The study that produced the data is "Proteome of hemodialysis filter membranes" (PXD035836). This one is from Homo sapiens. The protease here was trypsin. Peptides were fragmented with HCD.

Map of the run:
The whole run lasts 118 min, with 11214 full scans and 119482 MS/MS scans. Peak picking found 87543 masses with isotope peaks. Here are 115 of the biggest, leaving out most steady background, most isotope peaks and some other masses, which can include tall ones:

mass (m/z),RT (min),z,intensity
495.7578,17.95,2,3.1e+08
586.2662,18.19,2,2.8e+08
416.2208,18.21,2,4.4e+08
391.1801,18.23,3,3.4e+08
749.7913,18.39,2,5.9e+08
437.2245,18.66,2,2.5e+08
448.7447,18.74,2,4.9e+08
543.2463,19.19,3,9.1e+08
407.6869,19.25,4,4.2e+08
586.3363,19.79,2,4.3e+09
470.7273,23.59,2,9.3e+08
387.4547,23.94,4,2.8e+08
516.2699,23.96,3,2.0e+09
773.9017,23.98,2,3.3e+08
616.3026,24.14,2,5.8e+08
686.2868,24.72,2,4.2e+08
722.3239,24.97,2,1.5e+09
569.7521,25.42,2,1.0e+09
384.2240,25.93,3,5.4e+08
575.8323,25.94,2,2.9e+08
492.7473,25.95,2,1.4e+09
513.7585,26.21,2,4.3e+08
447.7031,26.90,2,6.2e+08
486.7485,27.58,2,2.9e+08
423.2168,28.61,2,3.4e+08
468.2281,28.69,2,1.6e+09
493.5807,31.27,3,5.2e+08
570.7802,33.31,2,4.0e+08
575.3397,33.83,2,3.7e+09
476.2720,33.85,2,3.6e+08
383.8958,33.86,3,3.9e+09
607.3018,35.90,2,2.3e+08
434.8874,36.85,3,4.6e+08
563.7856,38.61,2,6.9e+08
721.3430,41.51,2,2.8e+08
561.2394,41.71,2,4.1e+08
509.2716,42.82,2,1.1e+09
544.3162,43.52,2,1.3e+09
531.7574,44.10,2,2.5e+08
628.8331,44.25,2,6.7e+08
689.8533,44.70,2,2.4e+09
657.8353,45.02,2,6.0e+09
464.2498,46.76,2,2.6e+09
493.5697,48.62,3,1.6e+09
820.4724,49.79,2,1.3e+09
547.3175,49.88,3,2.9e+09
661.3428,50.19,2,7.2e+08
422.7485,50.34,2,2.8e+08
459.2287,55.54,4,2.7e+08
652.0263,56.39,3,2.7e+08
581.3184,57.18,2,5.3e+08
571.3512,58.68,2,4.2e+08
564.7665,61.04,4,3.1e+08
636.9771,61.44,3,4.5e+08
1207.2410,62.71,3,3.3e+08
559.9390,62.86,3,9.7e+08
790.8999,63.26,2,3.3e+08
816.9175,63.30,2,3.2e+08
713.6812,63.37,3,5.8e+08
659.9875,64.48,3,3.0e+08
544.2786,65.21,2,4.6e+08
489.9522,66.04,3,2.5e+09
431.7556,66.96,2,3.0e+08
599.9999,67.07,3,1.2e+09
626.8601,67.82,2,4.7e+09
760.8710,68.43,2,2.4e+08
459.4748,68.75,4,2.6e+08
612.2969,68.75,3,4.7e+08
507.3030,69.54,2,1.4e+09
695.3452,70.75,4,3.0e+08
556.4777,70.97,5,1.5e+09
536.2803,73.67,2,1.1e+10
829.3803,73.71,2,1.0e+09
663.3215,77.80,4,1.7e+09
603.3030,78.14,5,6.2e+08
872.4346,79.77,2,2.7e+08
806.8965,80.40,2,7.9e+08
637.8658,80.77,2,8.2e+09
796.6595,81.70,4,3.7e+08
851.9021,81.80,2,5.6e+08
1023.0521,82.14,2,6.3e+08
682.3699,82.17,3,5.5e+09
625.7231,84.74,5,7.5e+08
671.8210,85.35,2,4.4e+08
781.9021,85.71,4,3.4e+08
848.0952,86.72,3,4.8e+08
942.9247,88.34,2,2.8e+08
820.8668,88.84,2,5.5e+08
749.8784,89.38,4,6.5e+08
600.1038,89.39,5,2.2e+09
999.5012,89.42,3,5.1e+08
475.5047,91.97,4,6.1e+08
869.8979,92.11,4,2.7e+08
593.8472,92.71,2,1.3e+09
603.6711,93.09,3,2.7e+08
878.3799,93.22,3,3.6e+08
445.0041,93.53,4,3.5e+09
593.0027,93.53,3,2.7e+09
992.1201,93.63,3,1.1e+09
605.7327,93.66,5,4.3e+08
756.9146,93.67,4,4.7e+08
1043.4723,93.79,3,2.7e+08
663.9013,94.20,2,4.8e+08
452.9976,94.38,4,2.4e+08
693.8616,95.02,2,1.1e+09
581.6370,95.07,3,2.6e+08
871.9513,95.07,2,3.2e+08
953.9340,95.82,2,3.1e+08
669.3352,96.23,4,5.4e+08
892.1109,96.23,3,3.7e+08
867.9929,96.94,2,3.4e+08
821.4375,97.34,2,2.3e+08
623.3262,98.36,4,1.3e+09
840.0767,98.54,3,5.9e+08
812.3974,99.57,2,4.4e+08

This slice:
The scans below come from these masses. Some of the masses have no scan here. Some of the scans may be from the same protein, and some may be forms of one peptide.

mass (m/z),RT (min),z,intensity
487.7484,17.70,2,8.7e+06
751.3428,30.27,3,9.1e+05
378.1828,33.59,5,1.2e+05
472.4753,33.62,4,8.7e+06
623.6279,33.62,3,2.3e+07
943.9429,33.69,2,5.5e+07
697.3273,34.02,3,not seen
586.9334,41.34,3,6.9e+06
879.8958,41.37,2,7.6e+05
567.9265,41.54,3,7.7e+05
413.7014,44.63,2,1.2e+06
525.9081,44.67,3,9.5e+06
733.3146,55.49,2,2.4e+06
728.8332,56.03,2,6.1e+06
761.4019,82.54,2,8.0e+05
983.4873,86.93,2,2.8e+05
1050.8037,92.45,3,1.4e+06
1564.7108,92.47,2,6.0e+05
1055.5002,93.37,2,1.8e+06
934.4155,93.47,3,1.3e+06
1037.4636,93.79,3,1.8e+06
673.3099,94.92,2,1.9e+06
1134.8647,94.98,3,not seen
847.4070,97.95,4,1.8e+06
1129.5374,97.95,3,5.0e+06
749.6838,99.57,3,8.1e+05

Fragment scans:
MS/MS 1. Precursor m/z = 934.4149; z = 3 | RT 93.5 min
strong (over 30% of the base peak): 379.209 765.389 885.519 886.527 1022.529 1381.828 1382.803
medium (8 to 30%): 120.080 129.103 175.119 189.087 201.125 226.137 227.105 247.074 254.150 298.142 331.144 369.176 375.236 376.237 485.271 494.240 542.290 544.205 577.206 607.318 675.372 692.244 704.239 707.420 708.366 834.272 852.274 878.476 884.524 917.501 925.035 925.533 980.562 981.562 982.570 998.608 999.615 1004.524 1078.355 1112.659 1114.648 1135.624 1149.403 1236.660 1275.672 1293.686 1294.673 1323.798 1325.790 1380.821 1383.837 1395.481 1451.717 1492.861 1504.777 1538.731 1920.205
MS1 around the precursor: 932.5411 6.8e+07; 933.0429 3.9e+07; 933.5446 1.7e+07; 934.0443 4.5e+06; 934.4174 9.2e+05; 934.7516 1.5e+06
Assigned peaks: 175.119 = y1 +R, 379.209 = y3 +GF, 494.240 = y4 +D, 607.318 = y5 +L, 708.366 = y6 +T, 765.389 = y7 +G, 878.476 = y8 +I, 1022.529 = y10 +SG, 1135.624 = y11 +L, 1236.660 = y12 +T, 1293.686 = y13 +G, 189.087 = b2 +TS, 577.206 = b6, 692.244 = b7 +D, 852.274 = b8 +C(cam), 1078.355 = b10 +PE, 1149.403 = b11 +A, 1395.481 = b13 +MD, 917.501 = y9-H2O, 1004.524 = y10-H2O, 1275.672 = y13-H2O, 1504.777 = y15-NH3, 834.272 = b8-H2O, 201.125 = internal LS, 227.105 = internal PE, 247.074 = internal MD, 298.142 = internal PEA, 544.205 = internal PEAMD, 120.080 = immonium F
Peptide call: TSEDGSDC(cam)PEAMDLGTLSGIGTLDGFR - 99%
Protein: Fibrinogen alpha chain (FGA, P02671)

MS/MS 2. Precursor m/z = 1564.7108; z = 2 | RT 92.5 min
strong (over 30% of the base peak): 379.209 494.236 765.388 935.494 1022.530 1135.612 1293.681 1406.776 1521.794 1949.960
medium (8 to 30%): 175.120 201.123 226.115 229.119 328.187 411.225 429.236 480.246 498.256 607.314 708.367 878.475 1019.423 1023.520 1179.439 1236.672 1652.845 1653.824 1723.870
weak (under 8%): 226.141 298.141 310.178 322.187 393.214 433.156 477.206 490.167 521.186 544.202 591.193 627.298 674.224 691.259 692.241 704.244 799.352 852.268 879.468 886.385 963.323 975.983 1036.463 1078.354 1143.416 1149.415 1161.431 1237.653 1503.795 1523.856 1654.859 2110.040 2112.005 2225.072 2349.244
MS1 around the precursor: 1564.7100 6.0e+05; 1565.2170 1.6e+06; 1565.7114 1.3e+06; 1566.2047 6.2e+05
Against scan 1, this peptide measures about 327.18 Da heavier. Shared peaks include scan 1's y5, y6, y7, y8, y10, y11, y12 and y13. Shifted by that mass: that scan's b7 to 1019.423 (b10 here), b8 to 1179.439 (b11 here).
Assigned peaks: 175.120 = y1 +R, 322.187 = y2 +F, 379.209 = y3 +G, 494.236 = y4 +D, 607.314 = y5 +L, 708.367 = y6 +T, 765.388 = y7 +G, 878.475 = y8 +I, 935.494 = y9 +G, 1022.530 = y10 +S, 1135.612 = y11 +L, 1236.672 = y12 +T, 1293.681 = y13 +G, 1406.776 = y14 +L, 1521.794 = y15 +D, 1652.845 = y16 +M, 1723.870 = y17 +A, 1949.960 = y19 +PE, 229.119 = b2 +EV, 328.187 = b3 +V, 429.236 = b4 +T, 1019.423 = b10, 1179.439 = b11 +C(cam), 477.206 = y4-NH3, 1503.795 = y15-H2O, 310.178 = b3-H2O, 411.225 = b4-H2O, 498.256 = b5-H2O, 627.298 = b6-H2O, 799.352 = b8-H2O, 886.385 = b9-H2O, 1161.431 = b11-H2O, 201.123 = a2, 298.141 = internal PEA, 433.156 = internal TSED
Peptide call: EVVTSEDGSDC(cam)PEAMDLGTLSGIGTLDGFR - 99%
Protein: Fibrinogen alpha chain (FGA, P02671)

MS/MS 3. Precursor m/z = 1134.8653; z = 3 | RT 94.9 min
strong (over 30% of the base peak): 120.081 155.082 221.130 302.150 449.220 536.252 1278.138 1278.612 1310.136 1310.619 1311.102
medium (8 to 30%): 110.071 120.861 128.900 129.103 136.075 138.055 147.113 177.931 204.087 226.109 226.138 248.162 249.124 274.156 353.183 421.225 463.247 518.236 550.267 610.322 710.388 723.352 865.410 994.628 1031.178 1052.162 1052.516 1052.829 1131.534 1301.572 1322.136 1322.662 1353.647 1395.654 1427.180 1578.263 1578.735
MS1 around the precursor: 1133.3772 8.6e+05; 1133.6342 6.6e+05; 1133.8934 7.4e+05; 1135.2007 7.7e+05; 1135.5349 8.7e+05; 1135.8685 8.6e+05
Assigned peaks: 147.113 = y1 +K, 248.162 = y2 +T, 463.247 = y4 +TN, 610.322 = y5 +F, 1131.534 = y21++, 1310.136 = y24++ +PM(ox)L, 1353.647 = y25++ +S, 1427.180 = y26++ +F, 1052.162 = y29+++ +PGF, 249.124 = b2 +TF, 550.267 = b5 +PGF, 129.103 = y1-H2O, 221.130 = a2, 302.150 = internal FPG, 449.220 = internal FPGF, 536.252 = internal PGFFS, 120.081 = immonium F
Peptide call: TFPGFFSPM(ox)LGEFVSETESRGSESGIFTNTK - 90%
Protein: Fibrinogen alpha chain (FGA, P02671)

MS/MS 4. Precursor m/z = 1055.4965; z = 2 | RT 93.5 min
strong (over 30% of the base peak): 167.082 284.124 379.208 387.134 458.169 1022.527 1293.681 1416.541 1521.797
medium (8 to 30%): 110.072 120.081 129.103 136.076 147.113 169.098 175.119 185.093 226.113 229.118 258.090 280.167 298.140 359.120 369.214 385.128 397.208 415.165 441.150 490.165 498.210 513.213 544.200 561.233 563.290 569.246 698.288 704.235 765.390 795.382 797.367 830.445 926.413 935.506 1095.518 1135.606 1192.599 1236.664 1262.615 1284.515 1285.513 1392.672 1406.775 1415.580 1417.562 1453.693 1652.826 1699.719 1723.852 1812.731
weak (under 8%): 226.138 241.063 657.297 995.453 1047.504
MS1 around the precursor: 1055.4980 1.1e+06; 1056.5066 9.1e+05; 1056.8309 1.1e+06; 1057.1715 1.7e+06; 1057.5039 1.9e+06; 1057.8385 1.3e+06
Against scan 1, the neutral mass is about 691.24 Da lighter. Recurring here: scan 1's y1, y3, y7, y10, y11, y12 and y13. Moved by the same mass: that scan's b11 to 458.169 (b4 here), b13 to 704.235 (b6 here).
Assigned peaks: 175.119 = y1 +R, 379.208 = y3 +GF, 765.390 = y7, 935.506 = y9 +GI, 1022.527 = y10 +S, 1135.606 = y11 +L, 1236.664 = y12 +T, 1293.681 = y13 +G, 1406.775 = y14 +L, 1521.797 = y15 +D, 1652.826 = y16 +M, 1723.852 = y17 +A, 258.090 = b2 +C(cam)P, 387.134 = b3 +E, 458.169 = b4 +A, 704.235 = b6 +MD, 298.140 = internal PEA, 120.081 = immonium F
Peptide call: C(cam)PEAMDLGTLSGIGTLDGFR - 99%
Protein: Fibrinogen alpha chain (FGA, P02671)

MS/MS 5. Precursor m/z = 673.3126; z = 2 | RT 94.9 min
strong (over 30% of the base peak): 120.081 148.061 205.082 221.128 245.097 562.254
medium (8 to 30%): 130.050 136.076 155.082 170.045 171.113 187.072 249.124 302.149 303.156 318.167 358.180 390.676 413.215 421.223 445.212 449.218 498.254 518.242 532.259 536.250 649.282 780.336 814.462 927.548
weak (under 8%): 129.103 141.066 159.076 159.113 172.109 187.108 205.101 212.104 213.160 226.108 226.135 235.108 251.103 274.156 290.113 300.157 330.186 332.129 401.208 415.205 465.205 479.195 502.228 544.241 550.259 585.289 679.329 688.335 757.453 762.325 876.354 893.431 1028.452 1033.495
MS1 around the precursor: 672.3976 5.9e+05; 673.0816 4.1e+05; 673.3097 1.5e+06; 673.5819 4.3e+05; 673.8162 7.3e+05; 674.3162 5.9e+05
Assigned peaks: 148.061 = y1 +E, 205.082 = y2 +G, 318.167 = y3 +L, 465.205 = y4 +M(ox), 562.254 = y5 +P, 649.282 = y6 +S, 249.124 = b2 +TF, 550.259 = b5 +PGF, 1028.452 = b9, 130.050 = y1-H2O, 187.072 = y2-H2O, 300.157 = y3-H2O, 498.254 = y5-CH4SO, 544.241 = y5-H2O, 585.289 = y6-CH4SO, 1033.495 = y10-CH4SO, 532.259 = b5-H2O, 679.329 = b6-H2O, 221.128 = a2, 155.082 = internal PG, 171.113 = internal LG, 235.108 = internal FS, 245.097 = internal PM(ox), 302.149 = internal FPG, 332.129 = internal SPM(ox), 358.180 = internal PM(ox)L, 445.212 = internal SPM(ox)L, 449.218 = internal FPGF, 479.195 = internal FSPM(ox), 536.250 = internal PGFFS, 120.081 = immonium F
Peptide call: TFPGFFSPM(ox)LGE - 90%; or TFPGFFSP(ox)MLGE - 10%
Too few site-determining ions to place the modification firmly.
Protein: Fibrinogen alpha chain (FGA, P02671)

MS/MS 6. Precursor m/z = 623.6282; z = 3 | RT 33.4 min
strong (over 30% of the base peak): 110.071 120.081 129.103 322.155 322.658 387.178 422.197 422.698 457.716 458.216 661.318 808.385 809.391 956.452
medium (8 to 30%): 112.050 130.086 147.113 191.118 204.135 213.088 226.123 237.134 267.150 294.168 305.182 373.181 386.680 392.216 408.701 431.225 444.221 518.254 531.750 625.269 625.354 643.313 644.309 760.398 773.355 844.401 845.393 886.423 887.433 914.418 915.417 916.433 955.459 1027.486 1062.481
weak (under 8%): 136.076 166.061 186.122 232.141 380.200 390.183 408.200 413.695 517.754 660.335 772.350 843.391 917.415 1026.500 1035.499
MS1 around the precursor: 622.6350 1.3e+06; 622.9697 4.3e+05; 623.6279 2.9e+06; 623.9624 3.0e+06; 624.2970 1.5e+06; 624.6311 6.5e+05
Assigned peaks: 147.113 = y1 +K, 204.135 = y2 +G, 305.182 = y3 +T, 392.216 = y4 +S, 661.318 = y7 +DT(-h2o)A, 808.385 = y8 +F, 955.459 = y9 +F, 1026.500 = y10 +A, 294.168 = b2 +HR, 431.225 = b3 +H, 643.313 = b5 +PD, 322.155 = b5++, 772.350 = b6 +E, 386.680 = b6++, 843.391 = b7 +A, 422.197 = b7++, 914.418 = b8 +A, 457.716 = b8++, 129.103 = y1-H2O, 130.086 = y1-NH3, 186.122 = y2-H2O, 213.088 = internal PD, 110.071 = immonium H, 120.081 = immonium F
Peptide call: HRHPDEAAFFDT(-h2o)ASTGK - 60%; or HRHPDEAAFFD(-h2o)TASTGK - 25%
Too few site-determining ions to place the modification firmly.
Protein: Fibrinogen alpha chain (FGA, P02671)

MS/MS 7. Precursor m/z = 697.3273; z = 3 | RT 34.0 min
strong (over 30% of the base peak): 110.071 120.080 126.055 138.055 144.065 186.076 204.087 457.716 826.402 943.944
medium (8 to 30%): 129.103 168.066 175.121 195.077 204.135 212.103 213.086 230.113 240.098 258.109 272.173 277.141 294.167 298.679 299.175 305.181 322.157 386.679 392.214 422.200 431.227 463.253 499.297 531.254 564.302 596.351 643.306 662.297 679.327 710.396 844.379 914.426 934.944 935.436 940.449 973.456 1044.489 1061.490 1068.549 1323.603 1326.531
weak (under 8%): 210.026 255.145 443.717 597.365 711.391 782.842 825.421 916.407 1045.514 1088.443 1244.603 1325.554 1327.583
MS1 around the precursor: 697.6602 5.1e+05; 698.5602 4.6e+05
Assigned peaks: 204.135 = y2 +GK, 305.181 = y3 +T, 392.214 = y4 +S, 463.253 = y5 +A, 564.302 = y6 +T, 679.327 = y7 +D, 826.402 = y8 +F, 973.456 = y9 +F, 1044.489 = y10 +A, 294.167 = b2 +HR, 431.227 = b3 +H, 643.306 = b5 +PD, 322.157 = b5++, 386.679 = b6++ +E, 422.200 = b7++ +A, 914.426 = b8 +A, 457.716 = b8++, 1061.490 = b9 +F, 531.254 = b9++, 1323.603 = b11 +FD, 662.297 = b11++, 129.103 = y1-H2O, 277.141 = b2-NH3, 782.842 = b14-H2O++, 138.055 = HexNAc fragment, 144.065 = HexNAc fragment, 168.066 = HexNAc-2H2O, 186.076 = HexNAc-H2O, 204.087 = HexNAc, 943.944 = Y0++, 213.086 = internal PD, 110.071 = immonium H, 120.080 = immonium F
Peptide call: HRHPDEAAFFDTASTGK, carrying O-linked sugar of composition HexNAc1 (+203.079 Da) at an undetermined site - 90%
Protein: Fibrinogen alpha chain (FGA, P02671)

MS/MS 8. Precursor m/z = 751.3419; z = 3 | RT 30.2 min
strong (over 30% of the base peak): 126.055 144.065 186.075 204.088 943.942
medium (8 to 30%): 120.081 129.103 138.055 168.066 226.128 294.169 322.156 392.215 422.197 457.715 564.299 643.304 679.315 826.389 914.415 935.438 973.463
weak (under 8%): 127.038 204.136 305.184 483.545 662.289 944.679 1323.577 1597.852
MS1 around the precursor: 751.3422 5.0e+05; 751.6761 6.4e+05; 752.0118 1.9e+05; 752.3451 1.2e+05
Assigned peaks: 204.136 = y2 +GK, 305.184 = y3 +T, 392.215 = y4 +S, 564.299 = y6 +TA, 679.315 = y7 +D, 826.389 = y8 +F, 973.463 = y9 +F, 294.169 = b2 +HR, 643.304 = b5 +HPD, 322.156 = b5++, 422.197 = b7++ +EA, 914.415 = b8 +A, 457.715 = b8++, 1323.577 = b11 +FFD, 662.289 = b11++, 129.103 = y1-H2O, 138.055 = HexNAc fragment, 144.065 = HexNAc fragment, 168.066 = HexNAc-2H2O, 186.075 = HexNAc-H2O, 204.088 = HexNAc, 943.942 = Y0++, 120.081 = immonium F
Peptide call: HRHPDEAAFFDTASTGK with O-linked sugar of composition HexNAc1Hex1 (+365.132 Da) (unlocalised) - 90%
Protein: Fibrinogen alpha chain (FGA, P02671)

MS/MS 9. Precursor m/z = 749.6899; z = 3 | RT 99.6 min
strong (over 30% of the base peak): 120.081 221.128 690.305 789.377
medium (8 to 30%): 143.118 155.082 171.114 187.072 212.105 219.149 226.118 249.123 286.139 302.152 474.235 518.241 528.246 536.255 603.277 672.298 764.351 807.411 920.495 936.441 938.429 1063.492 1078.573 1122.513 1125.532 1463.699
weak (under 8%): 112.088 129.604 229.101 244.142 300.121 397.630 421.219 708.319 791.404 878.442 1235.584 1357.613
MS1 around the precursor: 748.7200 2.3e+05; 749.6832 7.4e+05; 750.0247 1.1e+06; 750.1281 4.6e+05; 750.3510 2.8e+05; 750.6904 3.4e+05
Assigned peaks: 244.142 = y2 +S(-h2o)R, 474.235 = y4 +TE, 603.277 = y5 +E, 690.305 = y6 +S, 789.377 = y7 +V, 936.441 = y8 +F, 1122.513 = y10 +GE, 1235.584 = y11 +L, 1463.699 = y13 +PM, 249.123 = b2 +TF, 1125.532 = b10, 672.298 = y6-H2O, 221.128 = a2, 143.118 = internal LG-CO, 155.082 = internal PG, 171.114 = internal LG, 187.072 = internal GE, 229.101 = internal PM, 300.121 = internal TES(-h2o), 302.152 = internal FPG, 536.255 = internal PGFFS, 112.088 = immonium R-NH3, 120.081 = immonium F
Peptide call: TFPGFFSPMLGEFVSETES(-h2o)R - 75%; or TFPGFFSPMLGEFVSET(-h2o)ESR - 10%
Too few site-determining ions to place the modification firmly.
Protein: Fibrinogen alpha chain (FGA, P02671)

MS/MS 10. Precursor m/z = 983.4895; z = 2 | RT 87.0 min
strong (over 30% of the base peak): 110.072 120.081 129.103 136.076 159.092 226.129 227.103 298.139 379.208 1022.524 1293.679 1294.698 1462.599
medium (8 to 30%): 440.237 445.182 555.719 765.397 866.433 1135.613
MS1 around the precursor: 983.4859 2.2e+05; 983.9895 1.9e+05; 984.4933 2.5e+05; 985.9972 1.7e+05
Compared with scan 4, this peptide measures about 144.01 Da lighter. Recurring here: that scan's y3, y7, y10, y11 and y13.
Assigned peaks: 379.208 = y3 +GFR, 765.397 = y7, 1022.524 = y10 +SGI, 1135.613 = y11 +L, 1293.679 = y13 +GT, 227.103 = b2 +PE, 298.139 = b3 +A, 445.182 = b4 +M(ox), 120.081 = immonium F
Peptide call: PEAM(ox)DLGTLSGIGTLDGFR - 90%
Protein: Fibrinogen alpha chain (FGA, P02671)

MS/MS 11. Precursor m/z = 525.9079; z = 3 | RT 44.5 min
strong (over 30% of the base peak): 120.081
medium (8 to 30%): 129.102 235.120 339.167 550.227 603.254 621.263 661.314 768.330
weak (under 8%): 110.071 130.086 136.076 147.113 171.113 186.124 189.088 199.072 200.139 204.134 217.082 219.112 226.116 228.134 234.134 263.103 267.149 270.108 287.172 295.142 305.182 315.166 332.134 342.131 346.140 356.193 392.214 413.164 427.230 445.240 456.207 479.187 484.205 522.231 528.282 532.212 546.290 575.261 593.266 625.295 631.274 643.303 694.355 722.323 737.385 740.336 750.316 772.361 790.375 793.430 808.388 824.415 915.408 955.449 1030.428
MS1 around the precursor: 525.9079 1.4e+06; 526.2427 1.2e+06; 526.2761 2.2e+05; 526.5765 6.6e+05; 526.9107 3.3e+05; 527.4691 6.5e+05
Assigned peaks: 147.113 = y1 +K, 204.134 = y2 +G, 305.182 = y3 +T, 445.240 = y5 +AS(-h2o), 546.290 = y6 +T, 661.314 = y7 +D, 808.388 = y8 +F, 955.449 = y9 +F, 235.120 = b2 +HP, 479.187 = b4 +DE, 550.227 = b5 +A, 621.263 = b6 +A, 768.330 = b7 +F, 915.408 = b8 +F, 1030.428 = b9 +D, 129.102 = y1-H2O, 130.086 = y1-NH3, 186.124 = y2-H2O, 287.172 = y3-H2O, 356.193 = y4-H2O, 427.230 = y5-H2O, 528.282 = y6-H2O, 643.303 = y7-H2O, 790.375 = y8-H2O, 332.134 = b3-H2O, 532.212 = b5-H2O, 603.254 = b6-H2O, 750.316 = b7-H2O, 522.231 = a5, 593.266 = a6, 740.336 = a7, 189.088 = internal DT-CO, 199.072 = internal DT-H2O, 217.082 = internal DT, 219.112 = internal AF, 263.103 = internal FD, 267.149 = internal FF-CO, 295.142 = internal FF, 342.131 = internal PDE, 413.164 = internal PDEA, 484.205 = internal PDEAA, 631.274 = internal PDEAAF, 110.071 = immonium H, 120.081 = immonium F
Peptide call: HPDEAAFFDTAS(-h2o)TGK - 50%; or HPDEAAFFDTAST(-h2o)GK - 20%; or HPDEAAFFDT(-h2o)ASTGK - 15%
Too few site-determining ions to place the modification firmly.
Protein: Fibrinogen alpha chain (FGA, P02671)

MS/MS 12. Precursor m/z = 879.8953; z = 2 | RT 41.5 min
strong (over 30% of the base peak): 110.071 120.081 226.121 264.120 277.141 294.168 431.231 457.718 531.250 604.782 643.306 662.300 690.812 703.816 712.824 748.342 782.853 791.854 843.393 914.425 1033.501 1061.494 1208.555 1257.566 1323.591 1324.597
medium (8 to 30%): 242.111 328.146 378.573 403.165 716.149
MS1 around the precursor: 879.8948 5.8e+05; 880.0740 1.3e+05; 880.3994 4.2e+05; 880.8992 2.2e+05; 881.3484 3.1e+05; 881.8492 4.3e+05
Assigned peaks: 264.120 = y3 +STG, 294.168 = b2 +HR, 431.231 = b3 +H, 643.306 = b5 +PD, 843.393 = b7 +EA, 914.425 = b8 +A, 457.718 = b8++, 1061.494 = b9 +F, 531.250 = b9++, 1208.555 = b10 +F, 604.782 = b10++, 1323.591 = b11 +D, 662.300 = b11++, 712.824 = b12++ +T, 748.342 = b13++ +A, 791.854 = b14++ +S, 277.141 = b2-NH3, 703.816 = b12-H2O++, 782.853 = b14-H2O++, 1033.501 = a9, 110.071 = immonium H, 120.081 = immonium F, 1324.597 = b11 iso1
Peptide call: HRHPDEAAFFDTASTG - 99%
Protein: Fibrinogen alpha chain (FGA, P02671)

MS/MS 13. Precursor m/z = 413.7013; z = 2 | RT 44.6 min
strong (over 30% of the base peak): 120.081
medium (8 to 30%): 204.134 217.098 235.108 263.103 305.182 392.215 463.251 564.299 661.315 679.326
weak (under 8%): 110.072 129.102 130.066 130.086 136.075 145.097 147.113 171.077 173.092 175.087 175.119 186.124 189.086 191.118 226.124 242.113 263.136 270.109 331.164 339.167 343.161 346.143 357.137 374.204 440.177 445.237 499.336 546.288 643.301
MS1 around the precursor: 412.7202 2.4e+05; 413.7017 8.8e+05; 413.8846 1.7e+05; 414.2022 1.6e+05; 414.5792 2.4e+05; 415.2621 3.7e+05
Assigned peaks: 147.113 = y1 +K, 204.134 = y2 +G, 305.182 = y3 +T, 392.215 = y4 +S, 463.251 = y5 +A, 564.299 = y6 +T, 679.326 = y7 +D, 263.103 = b2 +FD, 129.102 = y1-H2O, 130.086 = y1-NH3, 186.124 = y2-H2O, 374.204 = y4-H2O, 445.237 = y5-H2O, 546.288 = y6-H2O, 661.315 = y7-H2O, 331.164 = y7-H2O++, 346.143 = b3-H2O, 235.108 = a2, 145.097 = internal TA-CO, 171.077 = internal ST-H2O, 173.092 = internal TA, 189.086 = internal ST, 120.081 = immonium F
Peptide call: FDTASTGK - 99%
Protein: Fibrinogen alpha chain (FGA, P02671)

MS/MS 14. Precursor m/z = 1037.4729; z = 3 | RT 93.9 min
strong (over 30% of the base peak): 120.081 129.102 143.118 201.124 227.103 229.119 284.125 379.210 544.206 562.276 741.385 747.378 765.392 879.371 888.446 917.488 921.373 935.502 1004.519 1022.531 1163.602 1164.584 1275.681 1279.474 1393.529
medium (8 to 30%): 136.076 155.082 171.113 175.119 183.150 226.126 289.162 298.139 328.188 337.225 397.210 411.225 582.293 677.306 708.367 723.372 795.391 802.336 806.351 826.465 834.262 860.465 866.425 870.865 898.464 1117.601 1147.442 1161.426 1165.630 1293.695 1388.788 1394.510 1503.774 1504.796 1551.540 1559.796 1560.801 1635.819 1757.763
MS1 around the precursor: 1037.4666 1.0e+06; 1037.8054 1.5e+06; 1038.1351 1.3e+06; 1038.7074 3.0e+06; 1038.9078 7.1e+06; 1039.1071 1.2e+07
Assigned peaks: nothing assigned
Peptide call: none found

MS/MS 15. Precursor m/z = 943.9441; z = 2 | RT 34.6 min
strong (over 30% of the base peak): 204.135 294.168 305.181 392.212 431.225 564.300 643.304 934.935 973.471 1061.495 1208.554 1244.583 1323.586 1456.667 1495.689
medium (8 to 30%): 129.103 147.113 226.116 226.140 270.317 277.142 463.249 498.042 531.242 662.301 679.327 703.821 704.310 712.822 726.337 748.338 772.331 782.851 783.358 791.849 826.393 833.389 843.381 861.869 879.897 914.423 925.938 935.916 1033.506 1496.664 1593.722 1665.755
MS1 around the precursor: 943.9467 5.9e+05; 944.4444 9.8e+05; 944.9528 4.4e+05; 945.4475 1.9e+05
Compared with scan 12, this peptide measures about 128.10 Da heavier. The peaks in common include scan 12's b9, b9++, b10, b11, b11++, b12++, b13++ and b14++. Moved by the same mass: that scan's y3 to 392.212 (y4 here).
Assigned peaks: 147.113 = y1 +K, 204.135 = y2 +G, 305.181 = y3 +T, 392.212 = y4 +S, 463.249 = y5 +A, 564.300 = y6 +T, 679.327 = y7 +D, 826.393 = y8 +F, 973.471 = y9 +F, 1244.583 = y12 +EAA, 1456.667 = y14 +PD, 1593.722 = y15 +H, 294.168 = b2 +HR, 431.225 = b3 +H, 643.304 = b5 +PD, 843.381 = b7 +EA, 914.423 = b8 +A, 1061.495 = b9 +F, 531.242 = b9++, 1208.554 = b10 +F, 1323.586 = b11 +D, 662.301 = b11++, 712.822 = b12++ +T, 1495.689 = b13 +A, 748.338 = b13++, 791.849 = b14++ +S, 129.103 = y1-H2O, 277.142 = b2-NH3, 703.821 = b12-H2O++, 704.310 = b12-NH3++, 782.851 = b14-H2O++, 1665.755 = b15-H2O, 833.389 = b15-H2O++, 861.869 = b16-H2O++, 934.935 = precursor-H2O++, 783.358 = b14-H2O++ iso1
Peptide call: HRHPDEAAFFDTASTGK - 99%
Protein: Fibrinogen alpha chain (FGA, P02671)

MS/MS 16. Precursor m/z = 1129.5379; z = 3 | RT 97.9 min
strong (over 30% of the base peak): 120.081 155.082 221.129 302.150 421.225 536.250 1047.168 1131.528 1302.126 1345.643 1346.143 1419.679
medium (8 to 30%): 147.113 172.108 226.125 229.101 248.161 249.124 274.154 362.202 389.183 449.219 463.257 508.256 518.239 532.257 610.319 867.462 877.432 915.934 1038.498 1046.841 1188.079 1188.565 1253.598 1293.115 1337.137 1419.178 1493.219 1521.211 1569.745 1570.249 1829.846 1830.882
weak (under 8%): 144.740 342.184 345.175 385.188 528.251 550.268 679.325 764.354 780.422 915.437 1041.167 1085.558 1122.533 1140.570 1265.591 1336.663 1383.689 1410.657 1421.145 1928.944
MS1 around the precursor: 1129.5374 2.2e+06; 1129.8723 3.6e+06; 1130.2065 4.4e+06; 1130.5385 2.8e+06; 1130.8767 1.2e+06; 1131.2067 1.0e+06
Compared with scan 3, this peptide measures about 15.98 Da lighter. Shared peaks include that scan's b2, b5, y1, y2, y4, y5 and y21++. Shifted by that mass, divided by the ion's charge: scan 3's y24++ to 1302.126, y25++ to 1345.643, y26++ to 1419.178.
Assigned peaks: 147.113 = y1 +K, 248.161 = y2 +T, 362.202 = y3 +N, 463.257 = y4 +T, 610.319 = y5 +F, 780.422 = y7 +GI, 867.462 = y8 +S, 1140.570 = y11 +GSE, 1383.689 = y13 +SR, 1829.846 = y17, 915.437 = y17++, 1928.944 = y18 +V, 1038.498 = y19++ +F, 1131.528 = y21++ +GE, 1188.079 = y22++ +L, 1253.598 = y23++ +M, 1302.126 = y24++ +P, 1345.643 = y25++ +S, 1419.178 = y26++ +F, 1521.211 = y28++ +GF, 1569.745 = y29++ +P, 249.124 = b2 +TF, 550.268 = b5 +PGF, 1570.249 = b29++, 345.175 = y3-NH3, 1122.533 = y11-H2O, 1293.115 = y24-H2O++, 1337.137 = y25-NH3++, 1410.657 = y26-NH3++, 385.188 = b4-H2O, 532.257 = b5-H2O, 679.325 = b6-H2O, 221.129 = a2, 155.082 = internal PG, 229.101 = internal PM, 302.150 = internal FPG, 342.184 = internal PML, 449.219 = internal FPGF, 528.251 = internal PMLGE, 536.250 = internal PGFFS, 120.081 = immonium F, 915.934 = y17++ iso1, 1346.143 = y25++ iso1, 1419.679 = y26++ iso1
Peptide call: TFPGFFSPMLGEFVSETESRGSESGIFTNTK - 99%
Protein: Fibrinogen alpha chain (FGA, P02671)

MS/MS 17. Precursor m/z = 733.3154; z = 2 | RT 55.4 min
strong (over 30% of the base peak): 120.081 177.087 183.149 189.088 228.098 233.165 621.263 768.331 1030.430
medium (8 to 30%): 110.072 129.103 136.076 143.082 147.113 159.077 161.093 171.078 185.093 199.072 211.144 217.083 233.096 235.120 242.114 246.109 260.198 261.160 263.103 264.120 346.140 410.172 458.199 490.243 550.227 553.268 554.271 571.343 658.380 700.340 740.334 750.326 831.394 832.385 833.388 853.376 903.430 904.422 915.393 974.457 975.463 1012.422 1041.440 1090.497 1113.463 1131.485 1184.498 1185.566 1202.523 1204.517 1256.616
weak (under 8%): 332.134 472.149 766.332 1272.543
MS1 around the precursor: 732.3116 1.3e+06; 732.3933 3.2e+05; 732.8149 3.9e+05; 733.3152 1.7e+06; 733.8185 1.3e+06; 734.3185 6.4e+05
Relative to scan 12, this peptide measures about 293.16 Da lighter. The peaks in common include scan 12's y3. Shifted by that mass, divided by the ion's charge: scan 12's b7 to 550.227 (b5 here), b8 to 621.263 (b6 here), b9 to 768.331 (b7 here), b10 to 915.393 (b8 here), b10++ to 458.199 (b8++ here).
Assigned peaks: 177.087 = y2 +TG, 264.120 = y3 +S, 235.120 = b2 +HP, 550.227 = b5 +DEA, 621.263 = b6 +A, 768.331 = b7 +F, 915.393 = b8 +F, 458.199 = b8++, 1030.430 = b9 +D, 1131.485 = b10 +T, 1202.523 = b11 +A, 159.077 = y2-H2O, 246.109 = y3-H2O, 332.134 = b3-H2O, 750.326 = b7-H2O, 1012.422 = b9-H2O, 1113.463 = b10-H2O, 1184.498 = b11-H2O, 740.334 = a7, 143.082 = internal AA, 161.093 = internal ST-CO, 171.078 = internal ST-H2O, 189.088 = internal ST, 199.072 = internal DT-H2O, 217.083 = internal DT, 263.103 = internal FD, 410.172 = internal FFD, 110.072 = immonium H, 120.081 = immonium F
Peptide call: HPDEAAFFDTASTG - 99%
Protein: Fibrinogen alpha chain (FGA, P02671)

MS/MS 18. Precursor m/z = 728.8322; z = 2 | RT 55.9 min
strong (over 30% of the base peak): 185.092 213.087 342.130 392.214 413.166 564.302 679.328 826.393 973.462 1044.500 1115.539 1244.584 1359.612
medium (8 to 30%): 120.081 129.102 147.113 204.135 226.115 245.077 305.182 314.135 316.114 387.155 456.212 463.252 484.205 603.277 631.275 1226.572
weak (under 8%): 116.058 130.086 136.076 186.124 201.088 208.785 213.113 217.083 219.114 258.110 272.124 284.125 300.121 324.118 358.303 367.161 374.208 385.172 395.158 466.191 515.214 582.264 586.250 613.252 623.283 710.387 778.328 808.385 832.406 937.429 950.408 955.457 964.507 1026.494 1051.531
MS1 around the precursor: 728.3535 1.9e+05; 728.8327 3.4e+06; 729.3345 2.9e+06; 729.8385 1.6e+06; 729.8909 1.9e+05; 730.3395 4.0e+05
Against scan 15, this peptide measures about 430.22 Da lighter. The peaks in common include that scan's y3, y4, y5, y6, y7, y8, y9 and y12. Moved by the same mass: scan 15's b5 to 213.087 (b2 here), b7 to 413.166 (b4 here), b8 to 484.205 (b5 here), b9 to 631.275 (b6 here).
Assigned peaks: 147.113 = y1 +K, 204.135 = y2 +G, 305.182 = y3 +T, 392.214 = y4 +S, 463.252 = y5 +A, 564.302 = y6 +T, 679.328 = y7 +D, 826.393 = y8 +F, 973.462 = y9 +F, 1044.500 = y10 +A, 1115.539 = y11 +A, 1244.584 = y12 +E, 1359.612 = y13 +D, 213.087 = b2 +PD, 342.130 = b3 +E, 413.166 = b4 +A, 484.205 = b5 +A, 631.275 = b6 +F, 129.102 = y1-H2O, 130.086 = y1-NH3, 186.124 = y2-H2O, 374.208 = y4-H2O, 808.385 = y8-H2O, 955.457 = y9-H2O, 1026.494 = y10-H2O, 1226.572 = y12-H2O, 324.118 = b3-H2O, 395.158 = b4-H2O, 466.191 = b5-H2O, 185.092 = a2, 314.135 = a3, 385.172 = a4, 456.212 = a5, 603.277 = a6, 201.088 = internal EA, 217.083 = internal DT, 219.114 = internal AF, 245.077 = internal DE, 272.124 = internal EAA, 316.114 = internal DEA, 120.081 = immonium F
Peptide call: PDEAAFFDTASTGK - 99%
Protein: Fibrinogen alpha chain (FGA, P02671)

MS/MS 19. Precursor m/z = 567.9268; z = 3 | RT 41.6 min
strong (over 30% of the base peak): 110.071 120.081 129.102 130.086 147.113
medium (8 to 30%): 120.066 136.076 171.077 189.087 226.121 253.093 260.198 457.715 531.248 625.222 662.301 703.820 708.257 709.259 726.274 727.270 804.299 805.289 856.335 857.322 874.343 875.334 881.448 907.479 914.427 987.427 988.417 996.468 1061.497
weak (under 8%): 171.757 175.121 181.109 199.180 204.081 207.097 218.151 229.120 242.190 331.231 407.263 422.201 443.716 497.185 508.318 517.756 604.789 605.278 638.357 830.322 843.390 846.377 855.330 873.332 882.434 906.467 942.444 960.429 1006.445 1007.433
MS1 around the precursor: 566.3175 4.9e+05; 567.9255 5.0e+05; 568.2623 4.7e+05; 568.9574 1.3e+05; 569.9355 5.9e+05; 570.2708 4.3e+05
Relative to scan 12, this peptide measures about 57.02 Da lighter. Shared peaks include scan 12's b7, b8, b8++, b9, b9++, b10++ and b11++. Moved by the same mass: that scan's y3 to 207.097 (y2 here).
Assigned peaks: 120.066 = y1 +T, 207.097 = y2 +S, 843.390 = b7, 422.201 = b7++, 914.427 = b8 +A, 457.715 = b8++, 1061.497 = b9 +F, 531.248 = b9++, 604.789 = b10++ +F, 662.301 = b11++ +D, 189.087 = y2-H2O, 703.820 = b12-H2O++, 110.071 = immonium H, 120.081 = immonium F
Peptide call: HRHPDEAAFFDTAST - 99%
Protein: Fibrinogen alpha chain (FGA, P02671)

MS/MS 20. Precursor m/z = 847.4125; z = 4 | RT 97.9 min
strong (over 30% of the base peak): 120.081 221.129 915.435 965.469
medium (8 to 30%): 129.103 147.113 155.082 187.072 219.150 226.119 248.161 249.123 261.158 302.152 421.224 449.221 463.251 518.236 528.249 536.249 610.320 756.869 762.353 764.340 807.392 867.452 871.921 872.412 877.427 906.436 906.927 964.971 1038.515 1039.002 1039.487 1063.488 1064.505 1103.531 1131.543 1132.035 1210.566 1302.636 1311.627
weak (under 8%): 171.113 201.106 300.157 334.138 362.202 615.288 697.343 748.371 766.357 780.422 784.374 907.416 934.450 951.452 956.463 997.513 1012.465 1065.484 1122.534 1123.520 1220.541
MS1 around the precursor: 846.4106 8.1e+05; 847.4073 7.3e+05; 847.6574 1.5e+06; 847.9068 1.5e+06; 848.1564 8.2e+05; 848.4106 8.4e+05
The same neutral mass as scan 16, in a different charge state and at about the same time. The peaks in common include that scan's y3, y4, y5, y7, y8, y17++, y19++ and y21++.
Assigned peaks: 147.113 = y1 +K, 248.161 = y2 +T, 362.202 = y3 +N, 463.251 = y4 +T, 610.320 = y5 +F, 780.422 = y7 +GI, 867.452 = y8 +S, 756.869 = y14++, 807.392 = y15++ +T, 871.921 = y16++ +E, 915.435 = y17++ +S, 964.971 = y18++ +V, 1038.515 = y19++ +F, 1131.543 = y21++ +GE, 249.123 = b2 +TF, 697.343 = b6, 784.374 = b7 +S, 1012.465 = b9 +PM, 1311.627 = b12 +LGE, 129.103 = y1-H2O, 1122.534 = y11-H2O, 1123.520 = y11-NH3, 906.436 = y17-H2O++, 906.927 = y17-NH3++, 956.463 = y18-NH3++, 766.357 = b7-H2O, 221.129 = a2, 155.082 = internal PG, 171.113 = internal LG, 187.072 = internal GE, 261.158 = internal IF, 300.157 = internal LGE, 302.152 = internal FPG, 334.138 = internal GEF, 449.221 = internal FPGF, 528.249 = internal PMLGE, 536.249 = internal PGFFS, 120.081 = immonium F, 965.469 = y18++ iso1, 1132.035 = y21++ iso1
Peptide call: TFPGFFSPMLGEFVSETESRGSESGIFTNTK - 90%
Protein: Fibrinogen alpha chain (FGA, P02671)

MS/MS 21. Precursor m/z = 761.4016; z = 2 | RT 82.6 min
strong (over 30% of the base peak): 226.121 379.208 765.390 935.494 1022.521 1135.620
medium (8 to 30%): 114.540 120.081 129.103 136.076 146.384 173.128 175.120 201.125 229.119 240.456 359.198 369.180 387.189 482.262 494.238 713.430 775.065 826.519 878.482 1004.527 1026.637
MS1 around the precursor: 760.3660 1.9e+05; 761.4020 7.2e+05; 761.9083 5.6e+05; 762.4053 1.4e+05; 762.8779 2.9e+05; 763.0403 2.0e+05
Compared with scan 4, the neutral mass is about 588.19 Da lighter. Recurring here: that scan's y1, y3, y7, y9, y10 and y11.
Assigned peaks: 175.120 = y1 +R, 379.208 = y3 +GF, 494.238 = y4 +D, 765.390 = y7 +GTL, 878.482 = y8 +I, 935.494 = y9 +G, 1022.521 = y10 +S, 1135.620 = y11 +L, 229.119 = b2 +DL, 387.189 = b4 +GT, 1004.527 = y10-H2O, 369.180 = b4-H2O, 482.262 = b5-H2O, 201.125 = a2, 120.081 = immonium F
Peptide call: DLGTLSGIGTLDGFR - 99%
Protein: Fibrinogen alpha chain (FGA, P02671)

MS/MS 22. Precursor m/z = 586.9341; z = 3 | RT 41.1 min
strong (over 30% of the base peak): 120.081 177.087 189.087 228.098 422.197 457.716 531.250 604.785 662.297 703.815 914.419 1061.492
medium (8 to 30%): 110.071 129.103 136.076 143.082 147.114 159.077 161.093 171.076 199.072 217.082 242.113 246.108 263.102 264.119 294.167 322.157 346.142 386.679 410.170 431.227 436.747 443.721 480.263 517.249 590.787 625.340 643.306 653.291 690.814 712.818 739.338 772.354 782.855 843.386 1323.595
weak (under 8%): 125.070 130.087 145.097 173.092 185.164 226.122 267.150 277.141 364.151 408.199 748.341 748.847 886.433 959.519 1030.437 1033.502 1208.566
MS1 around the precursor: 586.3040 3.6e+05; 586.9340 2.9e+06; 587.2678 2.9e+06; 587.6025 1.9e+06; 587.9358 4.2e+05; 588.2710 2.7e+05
Same neutral mass as scan 12, at another charge and at about the same time. The peaks in common include that scan's b9++, b10, b10++, b11, b11++, b12++, b13++ and y3.
Assigned peaks: 177.087 = y2 +TG, 264.119 = y3 +S, 294.167 = b2 +HR, 431.227 = b3 +H, 643.306 = b5 +PD, 322.157 = b5++, 772.354 = b6 +E, 386.679 = b6++, 843.386 = b7 +A, 422.197 = b7++, 914.419 = b8 +A, 457.716 = b8++, 1061.492 = b9 +F, 531.250 = b9++, 1208.566 = b10 +F, 604.785 = b10++, 1323.595 = b11 +D, 662.297 = b11++, 712.818 = b12++ +T, 748.341 = b13++ +A, 159.077 = y2-H2O, 246.108 = y3-H2O, 277.141 = b2-NH3, 653.291 = b11-H2O++, 703.815 = b12-H2O++, 739.338 = b13-H2O++, 782.855 = b14-H2O++, 886.433 = a8, 1033.502 = a9, 143.082 = internal AA, 145.097 = internal TA-CO, 161.093 = internal ST-CO, 171.076 = internal ST-H2O, 173.092 = internal TA, 189.087 = internal ST, 199.072 = internal DT-H2O, 217.082 = internal DT, 263.102 = internal FD, 346.142 = internal FDT-H2O, 364.151 = internal FDT, 410.170 = internal FFD, 110.071 = immonium H, 120.081 = immonium F, 748.847 = b13++ iso1
Peptide call: HRHPDEAAFFDTASTG - 99%
Protein: Fibrinogen alpha chain (FGA, P02671)

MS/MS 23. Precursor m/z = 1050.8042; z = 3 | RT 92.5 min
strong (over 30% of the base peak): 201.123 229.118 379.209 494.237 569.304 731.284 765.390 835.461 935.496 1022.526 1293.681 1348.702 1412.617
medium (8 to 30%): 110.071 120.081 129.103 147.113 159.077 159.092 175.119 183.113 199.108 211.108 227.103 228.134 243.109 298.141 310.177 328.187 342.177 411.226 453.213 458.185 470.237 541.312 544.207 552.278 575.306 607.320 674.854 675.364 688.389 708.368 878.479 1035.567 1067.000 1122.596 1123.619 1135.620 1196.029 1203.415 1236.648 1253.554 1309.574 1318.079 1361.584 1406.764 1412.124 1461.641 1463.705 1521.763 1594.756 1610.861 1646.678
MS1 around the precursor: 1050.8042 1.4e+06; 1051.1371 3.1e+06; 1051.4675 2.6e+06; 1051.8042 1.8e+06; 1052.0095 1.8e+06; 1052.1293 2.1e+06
Relative to scan 2, this peptide measures about 21.98 Da heavier. Shared peaks include scan 2's y6, y7, y8, y9, y10, y11, y13 and y14.
Assigned peaks: 175.119 = y1 +R, 379.209 = y3 +GF, 494.237 = y4 +D, 607.320 = y5 +L, 708.368 = y6 +T, 765.390 = y7 +G, 878.479 = y8 +I, 935.496 = y9 +G, 1022.526 = y10 +S, 1135.620 = y11 +L, 1293.681 = y13 +GT, 1406.764 = y14 +L, 1196.029 = y23++, 1253.554 = y24++ +D, 1318.079 = y25++ +E, 1361.584 = y26++ +S, 1461.641 = y28++ +VT, 229.118 = b2 +EV, 328.187 = b3 +V, 211.108 = b2-H2O, 310.177 = b3-H2O, 411.226 = b4-H2O, 201.123 = a2, 159.077 = internal GT, 199.108 = internal PE-CO, 227.103 = internal PE, 228.134 = internal GIG, 298.141 = internal PEA, 544.207 = internal PEAMD, 120.081 = immonium F
Peptide call: EVVTSEDGSDC(cam)PEAMDLGTLSGIGTLDGFR with a sodium ion in place of a proton (+21.982 Da) (unlocalised) - 90%
Protein: Fibrinogen alpha chain (FGA, P02671)

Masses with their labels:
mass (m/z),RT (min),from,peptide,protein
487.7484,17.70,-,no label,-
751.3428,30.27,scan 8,HRHPDEAAFFDTASTGK with O-linked sugar of composition HexNAc1Hex1 (+365.132 Da); the site is not settled,FGA
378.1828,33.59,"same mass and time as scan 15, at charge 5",HRHPDEAAFFDTASTGK,FGA
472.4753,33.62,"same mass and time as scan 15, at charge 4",HRHPDEAAFFDTASTGK,FGA
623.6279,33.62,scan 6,HRHPDEAAFFDT(-h2o)ASTGK (site uncertain),FGA
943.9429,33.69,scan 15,HRHPDEAAFFDTASTGK,FGA
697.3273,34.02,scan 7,HRHPDEAAFFDTASTGK + O-linked sugar of composition HexNAc1 (+203.079 Da) (site open),FGA
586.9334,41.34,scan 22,HRHPDEAAFFDTASTG,FGA
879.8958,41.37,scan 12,HRHPDEAAFFDTASTG,FGA
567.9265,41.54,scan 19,HRHPDEAAFFDTAST,FGA
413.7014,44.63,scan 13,FDTASTGK,FGA
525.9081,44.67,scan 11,HPDEAAFFDTAS(-h2o)TGK (site uncertain),FGA
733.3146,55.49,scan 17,HPDEAAFFDTASTG,FGA
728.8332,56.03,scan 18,PDEAAFFDTASTGK,FGA
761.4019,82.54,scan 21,DLGTLSGIGTLDGFR,FGA
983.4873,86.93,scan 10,PEAM(ox)DLGTLSGIGTLDGFR,FGA
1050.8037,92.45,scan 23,EVVTSEDGSDC(cam)PEAMDLGTLSGIGTLDGFR with a sodium ion in place of a proton (+21.982 Da) (unlocalised),FGA
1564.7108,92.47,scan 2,EVVTSEDGSDC(cam)PEAMDLGTLSGIGTLDGFR,FGA
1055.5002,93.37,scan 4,C(cam)PEAMDLGTLSGIGTLDGFR,FGA
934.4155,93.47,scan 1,TSEDGSDC(cam)PEAMDLGTLSGIGTLDGFR,FGA
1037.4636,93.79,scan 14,no label,-
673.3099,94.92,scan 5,TFPGFFSPM(ox)LGE (site uncertain),FGA
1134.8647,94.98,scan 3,TFPGFFSPM(ox)LGEFVSETESRGSESGIFTNTK,FGA
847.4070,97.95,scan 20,TFPGFFSPMLGEFVSETESRGSESGIFTNTK,FGA
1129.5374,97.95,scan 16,TFPGFFSPMLGEFVSETESRGSESGIFTNTK,FGA
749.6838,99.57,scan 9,TFPGFFSPMLGEFVSETES(-h2o)R (site uncertain),FGA

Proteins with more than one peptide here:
- Scans 1, 2, 3, 4, 5, 6, 7, 8, 9, 10, 11, 12, 13, 15, 16, 17, 18, 19, 20, 21, 22 and 23: 15 peptides of Fibrinogen alpha chain (FGA, P02671). These scans cover residues 481-558 of its 866 residues.